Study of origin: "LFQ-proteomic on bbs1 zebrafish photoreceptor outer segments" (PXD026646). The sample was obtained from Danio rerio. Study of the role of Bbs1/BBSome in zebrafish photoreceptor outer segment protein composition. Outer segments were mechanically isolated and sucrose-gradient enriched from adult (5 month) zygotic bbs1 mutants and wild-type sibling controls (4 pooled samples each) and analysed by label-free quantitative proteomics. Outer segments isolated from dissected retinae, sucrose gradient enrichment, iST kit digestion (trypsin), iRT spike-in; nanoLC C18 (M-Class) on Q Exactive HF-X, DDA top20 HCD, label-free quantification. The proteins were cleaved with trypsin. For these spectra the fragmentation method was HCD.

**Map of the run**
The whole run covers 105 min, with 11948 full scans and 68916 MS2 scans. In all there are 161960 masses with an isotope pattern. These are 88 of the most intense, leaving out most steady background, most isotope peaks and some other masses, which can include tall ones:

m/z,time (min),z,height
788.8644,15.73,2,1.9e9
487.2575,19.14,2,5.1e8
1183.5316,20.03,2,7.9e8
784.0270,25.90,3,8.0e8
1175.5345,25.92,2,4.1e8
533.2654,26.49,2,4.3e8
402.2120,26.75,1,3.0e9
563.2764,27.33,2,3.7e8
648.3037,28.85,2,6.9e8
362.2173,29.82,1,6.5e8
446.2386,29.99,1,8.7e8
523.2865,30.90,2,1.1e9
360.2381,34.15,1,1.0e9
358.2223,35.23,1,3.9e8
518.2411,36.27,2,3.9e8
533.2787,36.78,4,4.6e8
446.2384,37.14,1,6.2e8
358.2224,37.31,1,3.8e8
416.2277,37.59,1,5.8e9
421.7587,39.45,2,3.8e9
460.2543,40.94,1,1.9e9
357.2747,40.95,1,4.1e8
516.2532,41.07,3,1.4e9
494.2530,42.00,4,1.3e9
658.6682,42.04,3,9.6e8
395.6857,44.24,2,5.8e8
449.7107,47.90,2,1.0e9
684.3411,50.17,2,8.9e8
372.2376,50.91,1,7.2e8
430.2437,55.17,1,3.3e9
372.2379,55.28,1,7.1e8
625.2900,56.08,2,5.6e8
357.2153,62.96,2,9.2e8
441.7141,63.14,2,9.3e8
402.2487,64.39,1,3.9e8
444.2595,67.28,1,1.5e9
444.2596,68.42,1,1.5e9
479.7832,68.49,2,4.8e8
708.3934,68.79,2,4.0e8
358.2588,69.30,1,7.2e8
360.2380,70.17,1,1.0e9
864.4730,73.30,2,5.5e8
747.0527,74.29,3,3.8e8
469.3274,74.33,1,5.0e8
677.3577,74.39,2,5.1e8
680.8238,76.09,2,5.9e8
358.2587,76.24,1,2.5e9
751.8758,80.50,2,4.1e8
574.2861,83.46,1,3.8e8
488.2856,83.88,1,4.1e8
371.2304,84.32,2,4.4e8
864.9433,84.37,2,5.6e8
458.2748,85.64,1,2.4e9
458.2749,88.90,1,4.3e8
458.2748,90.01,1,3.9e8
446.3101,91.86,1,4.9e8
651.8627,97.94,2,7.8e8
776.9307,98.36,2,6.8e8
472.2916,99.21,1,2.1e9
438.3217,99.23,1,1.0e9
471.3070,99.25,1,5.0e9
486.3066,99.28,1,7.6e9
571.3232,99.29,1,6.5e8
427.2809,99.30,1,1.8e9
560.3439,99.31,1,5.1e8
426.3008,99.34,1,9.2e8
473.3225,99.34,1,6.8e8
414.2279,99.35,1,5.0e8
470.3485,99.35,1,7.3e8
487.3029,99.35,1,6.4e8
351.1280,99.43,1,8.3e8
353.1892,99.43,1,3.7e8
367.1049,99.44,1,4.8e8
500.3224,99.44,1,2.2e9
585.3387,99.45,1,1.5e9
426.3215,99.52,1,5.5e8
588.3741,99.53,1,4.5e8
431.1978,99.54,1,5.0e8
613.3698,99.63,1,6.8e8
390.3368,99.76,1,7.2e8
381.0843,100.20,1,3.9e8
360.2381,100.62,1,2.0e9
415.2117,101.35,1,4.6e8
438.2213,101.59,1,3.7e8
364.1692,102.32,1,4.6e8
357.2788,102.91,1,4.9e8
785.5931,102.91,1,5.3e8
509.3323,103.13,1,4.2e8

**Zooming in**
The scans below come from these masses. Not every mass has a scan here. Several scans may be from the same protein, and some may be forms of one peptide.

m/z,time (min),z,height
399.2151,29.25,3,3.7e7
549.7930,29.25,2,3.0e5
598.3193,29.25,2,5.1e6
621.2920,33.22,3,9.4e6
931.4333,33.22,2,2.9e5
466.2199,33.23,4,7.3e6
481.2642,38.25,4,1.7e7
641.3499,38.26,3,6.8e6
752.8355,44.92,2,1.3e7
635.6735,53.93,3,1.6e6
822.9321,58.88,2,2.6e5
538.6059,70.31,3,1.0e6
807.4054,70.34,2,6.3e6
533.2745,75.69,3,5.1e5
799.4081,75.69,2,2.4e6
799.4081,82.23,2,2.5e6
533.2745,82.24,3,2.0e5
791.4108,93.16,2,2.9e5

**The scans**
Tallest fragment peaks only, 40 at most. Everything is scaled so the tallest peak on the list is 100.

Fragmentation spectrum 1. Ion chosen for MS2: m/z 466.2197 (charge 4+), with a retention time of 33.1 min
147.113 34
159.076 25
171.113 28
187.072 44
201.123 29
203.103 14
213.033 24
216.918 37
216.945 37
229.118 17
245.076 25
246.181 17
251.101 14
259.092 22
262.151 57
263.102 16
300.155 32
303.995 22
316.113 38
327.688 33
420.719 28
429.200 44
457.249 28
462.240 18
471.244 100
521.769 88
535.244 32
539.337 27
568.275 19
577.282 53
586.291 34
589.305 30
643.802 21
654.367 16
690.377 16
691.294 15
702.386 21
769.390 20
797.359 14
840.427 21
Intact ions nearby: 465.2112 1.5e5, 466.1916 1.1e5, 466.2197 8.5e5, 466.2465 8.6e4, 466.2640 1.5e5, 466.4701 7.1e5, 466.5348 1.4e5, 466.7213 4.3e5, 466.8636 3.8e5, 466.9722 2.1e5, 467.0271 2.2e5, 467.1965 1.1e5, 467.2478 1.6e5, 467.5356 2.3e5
Sequences that fit: {"LGEEFDETTADDRHVK": "confident, 99%"}
Annotated peaks:
147.113 34 y1
159.076 25 internal GE-CO
171.113 28 b2
187.072 44 internal GE
201.123 29 ?
203.103 14 internal TT
213.033 24 ?
216.918 37 ?
216.945 37 ?
229.118 17 ?
245.076 25 internal DE
246.181 17 y2
251.101 14 ?
259.092 22 internal EE
262.151 57 ?
263.102 16 internal FD
300.155 32 b3
303.995 22 ?
316.113 38 internal GEE
327.688 33 y5++
420.719 28 y7++
429.200 44 b4
457.249 28 ?
462.240 18 y8-H2O++
471.244 100 y8++
521.769 88 y9++
535.244 32 ?
539.337 27 y4
568.275 19 ?
577.282 53 y10-H2O++
586.291 34 y10++
589.305 30 ?
643.802 21 y11++
654.367 16 y5
690.377 16 ?
691.294 15 b6
702.386 21 ?
769.390 20 y6
797.359 14 ?
840.427 21 y7

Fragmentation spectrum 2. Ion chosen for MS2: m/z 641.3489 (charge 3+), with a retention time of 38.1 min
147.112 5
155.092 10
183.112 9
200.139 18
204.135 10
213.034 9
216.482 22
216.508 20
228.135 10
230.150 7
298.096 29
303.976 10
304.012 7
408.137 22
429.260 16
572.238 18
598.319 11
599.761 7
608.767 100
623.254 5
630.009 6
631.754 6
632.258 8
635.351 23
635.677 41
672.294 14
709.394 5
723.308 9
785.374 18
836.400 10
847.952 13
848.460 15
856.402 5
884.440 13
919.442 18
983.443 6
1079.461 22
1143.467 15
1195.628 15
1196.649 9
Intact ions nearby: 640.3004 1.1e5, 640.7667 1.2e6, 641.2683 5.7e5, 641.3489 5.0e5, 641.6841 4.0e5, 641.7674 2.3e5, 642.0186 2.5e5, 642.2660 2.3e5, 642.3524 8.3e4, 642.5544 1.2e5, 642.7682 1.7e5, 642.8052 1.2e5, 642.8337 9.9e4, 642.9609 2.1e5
Sequences that fit: {"QVGNVTKPTIVISHEGDK": "probable, 90%"}
Annotated peaks:
147.112 5 y1
155.092 10 ?
183.112 9 ?
200.139 18 a2
204.135 10 ?
213.034 9 ?
216.482 22 ?
216.508 20 ?
228.135 10 b2
230.150 7 ?
298.096 29 ?
303.976 10 ?
304.012 7 ?
408.137 22 ?
429.260 16 ?
572.238 18 ?
598.319 11 y11++
599.761 7 ?
608.767 100 ?
623.254 5 ?
630.009 6 ?
631.754 6 ?
632.258 8 ?
635.351 23 p-H2O+++
635.677 41 p-NH3+++
672.294 14 y6
709.394 5 b7-H2O
723.308 9 ?
785.374 18 y7
836.400 10 ?
847.952 13 y16++
848.460 15 y16++ isotope
856.402 5 ?
884.440 13 y8
919.442 18 ?
983.443 6 ?
1079.461 22 ?
1143.467 15 ?
1195.628 15 y11
1196.649 9 ?

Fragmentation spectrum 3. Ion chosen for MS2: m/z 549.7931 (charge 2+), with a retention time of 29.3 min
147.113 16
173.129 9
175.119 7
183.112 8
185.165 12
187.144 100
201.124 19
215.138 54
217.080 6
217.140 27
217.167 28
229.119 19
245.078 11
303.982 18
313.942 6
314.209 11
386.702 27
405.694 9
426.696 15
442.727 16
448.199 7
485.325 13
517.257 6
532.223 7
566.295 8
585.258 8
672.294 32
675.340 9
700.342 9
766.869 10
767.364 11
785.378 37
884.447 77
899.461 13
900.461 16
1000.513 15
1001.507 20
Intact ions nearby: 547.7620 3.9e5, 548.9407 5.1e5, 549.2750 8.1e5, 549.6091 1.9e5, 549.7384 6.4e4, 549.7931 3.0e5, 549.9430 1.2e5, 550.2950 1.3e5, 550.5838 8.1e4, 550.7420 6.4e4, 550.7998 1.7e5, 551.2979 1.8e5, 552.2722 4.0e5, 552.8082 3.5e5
Compared with scan 2, the neutral mass is about 823.45 Da lighter. Shared peaks include scan 2's y1, y6, y7 and y8.
Sequences that fit: {"TIVISHEGDK": "confident, 99%"}
Annotated peaks:
147.113 16 y1
173.129 9 internal IS-CO
175.119 7 ?
183.112 8 internal IS-H2O
185.165 12 ?
187.144 100 a2
201.124 19 internal IS
215.138 54 b2
217.080 6 ?
217.140 27 ?
217.167 28 ?
229.119 19 ?
245.078 11 ?
303.982 18 ?
313.942 6 ?
314.209 11 b3
386.702 27 ?
405.694 9 ?
426.696 15 ?
442.727 16 y8++
448.199 7 y4
485.325 13 ?
517.257 6 ?
532.223 7 ?
566.295 8 ?
585.258 8 y5
672.294 32 y6
675.340 9 ?
700.342 9 ?
766.869 10 ?
767.364 11 y7-H2O
785.378 37 y7
884.447 77 y8
899.461 13 ?
900.461 16 ?
1000.513 15 ?
1001.507 20 ?

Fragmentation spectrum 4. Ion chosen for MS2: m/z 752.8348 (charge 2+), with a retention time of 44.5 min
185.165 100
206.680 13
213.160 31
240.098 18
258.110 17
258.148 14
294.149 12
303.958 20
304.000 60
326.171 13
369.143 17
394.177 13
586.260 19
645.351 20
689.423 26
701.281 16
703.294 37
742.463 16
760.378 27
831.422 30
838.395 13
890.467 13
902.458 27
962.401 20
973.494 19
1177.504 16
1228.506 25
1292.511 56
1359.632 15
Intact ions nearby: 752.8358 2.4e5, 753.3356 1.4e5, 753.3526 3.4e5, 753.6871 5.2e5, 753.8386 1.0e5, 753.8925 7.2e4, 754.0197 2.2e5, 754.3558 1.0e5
Sequences that fit: {"LVDSQNFDEYM(+15.99)K": "confident, 99%"}
Annotated peaks:
185.165 100 a2
206.680 13 ?
213.160 31 b2
240.098 18 ?
258.110 17 ?
258.148 14 ?
294.149 12 y2
303.958 20 ?
304.000 60 ?
326.171 13 ?
369.143 17 ?
394.177 13 ?
586.260 19 y4
645.351 20 ?
689.423 26 ?
701.281 16 y5
703.294 37 ?
742.463 16 ?
760.378 27 ?
831.422 30 ?
838.395 13 ?
890.467 13 ?
902.458 27 ?
962.401 20 y7
973.494 19 ?
1177.504 16 y9
1228.506 25 ?
1292.511 56 y10
1359.632 15 ?
Another precursor seems to contribute: EQESTQPVEAGEAAADGQAIEK (3+, m/z 753.35): b2 258.110, b6 703.294, y8 831.422, y9 902.458, y10 973.494

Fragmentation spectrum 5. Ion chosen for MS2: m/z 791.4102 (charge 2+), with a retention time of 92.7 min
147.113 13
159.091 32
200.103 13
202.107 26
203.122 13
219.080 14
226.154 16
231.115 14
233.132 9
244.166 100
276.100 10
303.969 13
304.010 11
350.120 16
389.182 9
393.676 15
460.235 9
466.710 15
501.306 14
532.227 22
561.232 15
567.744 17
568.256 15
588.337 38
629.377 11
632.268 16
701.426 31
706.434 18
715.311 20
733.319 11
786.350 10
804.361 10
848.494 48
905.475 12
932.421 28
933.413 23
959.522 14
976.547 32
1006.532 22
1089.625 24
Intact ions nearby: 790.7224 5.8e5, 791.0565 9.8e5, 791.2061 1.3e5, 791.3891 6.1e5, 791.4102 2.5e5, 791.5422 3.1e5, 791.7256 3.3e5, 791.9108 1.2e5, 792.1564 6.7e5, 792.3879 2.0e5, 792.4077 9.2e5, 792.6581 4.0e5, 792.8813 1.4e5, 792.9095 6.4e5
Sequences that fit: {"MVMTLTFEGVQAVR": "probable, 90%"}
Annotated peaks:
147.113 13 ?
159.091 32 ?
200.103 13 ?
202.107 26 ?
203.122 13 a2
219.080 14 ?
226.154 16 ?
231.115 14 b2
233.132 9 ?
244.166 100 ?
276.100 10 ?
303.969 13 ?
304.010 11 ?
350.120 16 ?
389.182 9 ?
393.676 15 ?
460.235 9 ?
466.710 15 ?
501.306 14 ?
532.227 22 ?
561.232 15 ?
567.744 17 ?
568.256 15 ?
588.337 38 ?
629.377 11 y6
632.268 16 ?
701.426 31 ?
706.434 18 ?
715.311 20 ?
733.319 11 ?
786.350 10 ?
804.361 10 ?
848.494 48 ?
905.475 12 y8
932.421 28 ?
933.413 23 ?
959.522 14 ?
976.547 32 ?
1006.532 22 y9
1089.625 24 ?
Another precursor seems to contribute: VAM(+15.99)QDATAQMAM(+15.99)LQFISSGLPK (3+, m/z 790.72): y1 147.113, y2 244.166, y5 501.306, b5 561.232, y6 588.337, b6 632.268, b7 733.319, b8 804.361, y8 848.494, y9 976.547, y10 1089.625

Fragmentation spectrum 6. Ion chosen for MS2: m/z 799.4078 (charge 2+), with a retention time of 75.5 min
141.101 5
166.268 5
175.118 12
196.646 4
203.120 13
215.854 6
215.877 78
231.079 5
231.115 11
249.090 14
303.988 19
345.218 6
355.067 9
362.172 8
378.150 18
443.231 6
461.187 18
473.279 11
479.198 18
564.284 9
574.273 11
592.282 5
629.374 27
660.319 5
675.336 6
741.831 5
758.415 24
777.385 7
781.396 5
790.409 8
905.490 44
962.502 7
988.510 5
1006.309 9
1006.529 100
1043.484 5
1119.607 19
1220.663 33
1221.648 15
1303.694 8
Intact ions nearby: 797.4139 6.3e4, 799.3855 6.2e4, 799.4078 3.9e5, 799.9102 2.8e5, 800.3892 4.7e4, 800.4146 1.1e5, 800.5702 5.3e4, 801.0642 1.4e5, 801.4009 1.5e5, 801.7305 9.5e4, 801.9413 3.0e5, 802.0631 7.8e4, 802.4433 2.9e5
Compared with scan 5, this peptide measures about 16.00 Da heavier. The peaks in common include that scan's b2, y6, y8 and y9.
Sequences that fit: {"MVM(+15.99)TLTFEGVQAVR": "confident, 98%"}
Annotated peaks:
141.101 5 ?
166.268 5 ?
175.118 12 y1
196.646 4 ?
203.120 13 a2
215.854 6 ?
215.877 78 ?
231.079 5 internal M(+15.99)T-H2O
231.115 11 b2
249.090 14 internal M(+15.99)T
303.988 19 ?
345.218 6 y3
355.067 9 ?
362.172 8 internal M(+15.99)TL
378.150 18 b3
443.231 6 ?
461.187 18 b4-H2O
473.279 11 y4
479.198 18 b4
564.284 9 a5
574.273 11 b5-H2O
592.282 5 b5
629.374 27 y6
660.319 5 ?
675.336 6 y12-H2O++
741.831 5 ?
758.415 24 y7
777.385 7 ?
781.396 5 ?
790.409 8 p-H2O++
905.490 44 y8
962.502 7 ?
988.510 5 y9-H2O
1006.309 9 ?
1006.529 100 y9
1043.484 5 ?
1119.607 19 y10
1220.663 33 y11
1221.648 15 ?
1303.694 8 y12-CH4SO

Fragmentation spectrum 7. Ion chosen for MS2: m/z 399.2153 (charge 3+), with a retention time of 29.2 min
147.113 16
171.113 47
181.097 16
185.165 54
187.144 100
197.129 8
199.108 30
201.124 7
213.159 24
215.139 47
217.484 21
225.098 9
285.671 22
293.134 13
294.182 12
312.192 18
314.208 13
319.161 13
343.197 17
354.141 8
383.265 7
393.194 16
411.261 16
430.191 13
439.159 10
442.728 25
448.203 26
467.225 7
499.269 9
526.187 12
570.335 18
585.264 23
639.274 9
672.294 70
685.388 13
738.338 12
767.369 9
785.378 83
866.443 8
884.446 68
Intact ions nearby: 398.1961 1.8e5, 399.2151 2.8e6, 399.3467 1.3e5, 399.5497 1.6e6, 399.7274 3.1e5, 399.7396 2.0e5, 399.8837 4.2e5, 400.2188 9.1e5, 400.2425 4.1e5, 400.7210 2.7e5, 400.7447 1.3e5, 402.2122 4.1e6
Relative to scan 3, the neutral mass is about 97.05 Da heavier. The two peak together, so the shorter may have broken off the longer in the ion source. The peaks in common include scan 3's y1, y4, y5, y6, y7, y8 and y8++. Moved by the same mass: scan 3's b2 to 312.192 (b3 here), b3 to 411.261 (b4 here).
Sequences that fit: {"PTIVISHEGDK": "confident, 99%"}
Annotated peaks:
147.113 16 y1
171.113 47 a2
181.097 16 b2-H2O
185.165 54 internal IV-CO
187.144 100 internal TI-CO
197.129 8 internal TI-H2O
199.108 30 b2
201.124 7 internal IS
213.159 24 internal IV
215.139 47 internal TI
217.484 21 ?
225.098 9 internal SH
285.671 22 ?
293.134 13 y5++
294.182 12 b3-H2O
312.192 18 b3
314.208 13 internal TIV
319.161 13 y3
343.197 17 ?
354.141 8 internal SHE
383.265 7 a4
393.194 16 y7++
411.261 16 b4
430.191 13 y4-H2O
439.159 10 internal HEGD
442.728 25 y8++
448.203 26 y4
467.225 7 internal ISHE
499.269 9 y9++
526.187 12 ?
570.335 18 ?
585.264 23 y5
639.274 9 ?
672.294 70 y6
685.388 13 ?
738.338 12 ?
767.369 9 y7-H2O
785.378 83 y7
866.443 8 y8-H2O
884.446 68 y8

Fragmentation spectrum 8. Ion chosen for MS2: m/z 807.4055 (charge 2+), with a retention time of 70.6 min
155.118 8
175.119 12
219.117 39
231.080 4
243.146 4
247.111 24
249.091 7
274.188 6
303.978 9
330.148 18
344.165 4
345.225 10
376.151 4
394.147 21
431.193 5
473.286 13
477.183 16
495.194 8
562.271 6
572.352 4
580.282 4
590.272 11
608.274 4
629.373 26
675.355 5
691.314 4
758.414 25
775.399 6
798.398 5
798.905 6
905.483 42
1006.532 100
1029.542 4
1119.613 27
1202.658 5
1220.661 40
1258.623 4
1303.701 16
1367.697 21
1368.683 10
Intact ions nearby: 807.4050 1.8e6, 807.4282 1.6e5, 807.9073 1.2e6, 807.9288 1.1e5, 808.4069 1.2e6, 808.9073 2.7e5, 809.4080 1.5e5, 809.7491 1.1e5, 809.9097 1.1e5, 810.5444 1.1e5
Relative to scan 6, the neutral mass is about 16.00 Da heavier. The peaks in common include that scan's y3, y4, y6, y7, y8, y9, y10 and y11. Shifted by that mass: scan 6's b2 to 247.111, b3 to 394.147, b4 to 495.194, b5 to 608.274.
Sequences that fit: {"M(+15.99)VM(+15.99)TLTFEGVQAVR": "confident, 99%"}
Annotated peaks:
155.118 8 ?
175.119 12 y1
219.117 39 a2
231.080 4 internal M(+15.99)T-H2O
243.146 4 ?
247.111 24 b2
249.091 7 internal M(+15.99)T
274.188 6 y2
303.978 9 ?
330.148 18 b3-CH4SO
344.165 4 ?
345.225 10 y3
376.151 4 ?
394.147 21 b3
431.193 5 b4-CH4SO
473.286 13 y4
477.183 16 b4-H2O
495.194 8 b4
562.271 6 ?
572.352 4 y5
580.282 4 a5
590.272 11 b5-H2O
608.274 4 b5
629.373 26 y6
675.355 5 ?
691.314 4 b6-H2O
758.414 25 y7
775.399 6 ?
798.398 5 p-H2O++
798.905 6 p-H2O++ isotope
905.483 42 y8
1006.532 100 y9
1029.542 4 ?
1119.613 27 y10
1202.658 5 y11-H2O
1220.661 40 y11
1258.623 4 ?
1303.701 16 y12-CH4SO
1367.697 21 y12
1368.683 10 ?

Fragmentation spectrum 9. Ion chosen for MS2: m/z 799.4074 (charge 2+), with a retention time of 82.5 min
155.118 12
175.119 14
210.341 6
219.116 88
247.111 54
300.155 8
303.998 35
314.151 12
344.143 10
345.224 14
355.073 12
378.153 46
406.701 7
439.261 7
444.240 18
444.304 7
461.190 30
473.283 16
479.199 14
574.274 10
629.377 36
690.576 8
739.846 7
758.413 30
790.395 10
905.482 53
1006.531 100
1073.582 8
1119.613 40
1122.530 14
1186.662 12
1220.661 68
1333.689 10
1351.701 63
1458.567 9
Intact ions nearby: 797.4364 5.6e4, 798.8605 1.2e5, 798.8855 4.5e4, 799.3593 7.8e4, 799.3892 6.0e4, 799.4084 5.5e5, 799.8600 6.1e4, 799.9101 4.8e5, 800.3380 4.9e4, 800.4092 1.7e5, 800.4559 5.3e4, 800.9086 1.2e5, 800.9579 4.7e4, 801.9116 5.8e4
Same precursor as scan 6, but 7 min later. A modification may sit on another residue here, which would move the fragments between the two sites. The peaks in common include that scan's y3, y4, y6, y7, y8, y9, y10 and y11.
Sequences that fit: {"M(+15.99)VMTLTFEGVQAVR": "confident, 99%"}
Annotated peaks:
155.118 12 ?
175.119 14 y1
210.341 6 ?
219.116 88 a2
247.111 54 b2
300.155 8 ?
303.998 35 ?
314.151 12 b3-CH4SO
344.143 10 ?
345.224 14 y3
355.073 12 ?
378.153 46 b3
406.701 7 ?
439.261 7 ?
444.240 18 y8-H2O++
444.304 7 ?
461.190 30 b4-H2O
473.283 16 y4
479.199 14 b4
574.274 10 b5-H2O
629.377 36 y6
690.576 8 ?
739.846 7 ?
758.413 30 y7
790.395 10 p-H2O++
905.482 53 y8
1006.531 100 y9
1073.582 8 ?
1119.613 40 y10
1122.530 14 ?
1186.662 12 ?
1220.661 68 y11
1333.689 10 y12-H2O
1351.701 63 y12
1458.567 9 ?

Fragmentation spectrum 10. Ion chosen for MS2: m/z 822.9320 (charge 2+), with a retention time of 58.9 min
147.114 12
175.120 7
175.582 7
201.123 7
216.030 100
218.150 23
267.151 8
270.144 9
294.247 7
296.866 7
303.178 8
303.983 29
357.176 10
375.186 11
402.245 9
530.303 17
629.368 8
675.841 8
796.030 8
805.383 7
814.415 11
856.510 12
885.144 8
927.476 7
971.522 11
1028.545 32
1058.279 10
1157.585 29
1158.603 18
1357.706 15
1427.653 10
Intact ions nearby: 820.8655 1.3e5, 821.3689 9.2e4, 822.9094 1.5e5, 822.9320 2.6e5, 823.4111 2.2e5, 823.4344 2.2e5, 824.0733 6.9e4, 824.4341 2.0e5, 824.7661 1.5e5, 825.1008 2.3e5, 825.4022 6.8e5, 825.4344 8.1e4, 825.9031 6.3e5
Sequences that fit: {"STVSLEGDNLVQVQR": "confident, 99%"}
Annotated peaks:
147.114 12 ?
175.120 7 y1
175.582 7 ?
201.123 7 internal TV
216.030 100 ?
218.150 23 ?
267.151 8 ?
270.144 9 b3-H2O
294.247 7 ?
296.866 7 ?
303.178 8 y2
303.983 29 ?
357.176 10 b4-H2O
375.186 11 b4
402.245 9 y3
530.303 17 y4
629.368 8 y5
675.841 8 ?
796.030 8 ?
805.383 7 ?
814.415 11 p-NH3++
856.510 12 y7
885.144 8 ?
927.476 7 ?
971.522 11 y8
1028.545 32 y9
1058.279 10 ?
1157.585 29 y10
1158.603 18 ?
1357.706 15 y12
1427.653 10 ?

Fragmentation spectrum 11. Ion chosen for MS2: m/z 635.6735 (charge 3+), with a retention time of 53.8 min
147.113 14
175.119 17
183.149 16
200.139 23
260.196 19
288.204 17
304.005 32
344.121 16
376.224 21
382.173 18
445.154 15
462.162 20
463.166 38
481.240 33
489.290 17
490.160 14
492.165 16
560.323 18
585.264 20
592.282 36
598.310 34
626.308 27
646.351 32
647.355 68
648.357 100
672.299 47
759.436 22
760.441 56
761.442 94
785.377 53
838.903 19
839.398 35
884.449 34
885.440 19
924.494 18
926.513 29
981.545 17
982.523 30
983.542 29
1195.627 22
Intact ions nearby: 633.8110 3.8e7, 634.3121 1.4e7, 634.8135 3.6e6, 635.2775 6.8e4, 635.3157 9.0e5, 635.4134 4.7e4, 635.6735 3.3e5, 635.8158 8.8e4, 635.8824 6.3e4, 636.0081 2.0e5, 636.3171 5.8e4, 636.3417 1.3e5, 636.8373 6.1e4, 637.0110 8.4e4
Relative to scan 2, the neutral mass is about 17.03 Da lighter. Shared peaks include scan 2's y1, y6, y7, y8 and y11.
Sequences that fit: {"(-17.03)-QVGNVTKPTIVISHEGDK": "probable, 90%"}
Annotated peaks:
147.113 14 y1
175.119 17 ?
183.149 16 ?
200.139 23 ?
260.196 19 ?
288.204 17 ?
304.005 32 ?
344.121 16 ?
376.224 21 ?
382.173 18 b4
445.154 15 ?
462.162 20 ?
463.166 38 ?
481.240 33 b5
489.290 17 ?
490.160 14 ?
492.165 16 ?
560.323 18 ?
585.264 20 y5
592.282 36 ?
598.310 34 ?
626.308 27 ?
646.351 32 ?
647.355 68 ?
648.357 100 ?
672.299 47 y6
759.436 22 ?
760.441 56 ?
761.442 94 ?
785.377 53 y7
838.903 19 ?
839.398 35 ?
884.449 34 y8
885.440 19 ?
924.494 18 ?
926.513 29 ?
981.545 17 ?
982.523 30 ?
983.542 29 ?
1195.627 22 y11

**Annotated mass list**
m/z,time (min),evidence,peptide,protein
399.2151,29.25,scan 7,PTIVISHEGDK,fabp7a
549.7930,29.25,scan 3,TIVISHEGDK,fabp7a
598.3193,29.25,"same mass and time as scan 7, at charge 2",PTIVISHEGDK,fabp7a
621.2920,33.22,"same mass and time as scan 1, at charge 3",LGEEFDETTADDRHVK,fabp7a
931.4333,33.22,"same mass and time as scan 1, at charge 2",LGEEFDETTADDRHVK,fabp7a
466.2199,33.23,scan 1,LGEEFDETTADDRHVK,fabp7a
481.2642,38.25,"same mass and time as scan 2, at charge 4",QVGNVTKPTIVISHEGDK,fabp7a
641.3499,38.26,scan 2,QVGNVTKPTIVISHEGDK,fabp7a
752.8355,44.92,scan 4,LVDSQNFDEYM(+15.99)K,fabp7a
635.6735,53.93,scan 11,(-17.03)-QVGNVTKPTIVISHEGDK,fabp7a
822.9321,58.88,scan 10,STVSLEGDNLVQVQR,fabp7a
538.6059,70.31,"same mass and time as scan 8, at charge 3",M(+15.99)VM(+15.99)TLTFEGVQAVR,fabp7a
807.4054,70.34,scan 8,M(+15.99)VM(+15.99)TLTFEGVQAVR,fabp7a
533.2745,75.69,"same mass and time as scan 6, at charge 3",MVM(+15.99)TLTFEGVQAVR,fabp7a
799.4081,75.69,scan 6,MVM(+15.99)TLTFEGVQAVR,fabp7a
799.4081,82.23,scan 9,M(+15.99)VMTLTFEGVQAVR,fabp7a
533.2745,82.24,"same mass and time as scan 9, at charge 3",M(+15.99)VMTLTFEGVQAVR,fabp7a
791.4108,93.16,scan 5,MVMTLTFEGVQAVR,fabp7a

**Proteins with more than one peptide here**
- Scans 1, 2, 3, 4, 5, 6, 7, 8, 9, 10 and 11: 7 peptides of Brain-type fatty acid-binding protein (fabp7a, Q9I8N9). These scans cover residues 11-22, 32-49, 67-97 and 114-127 of its 132 residues.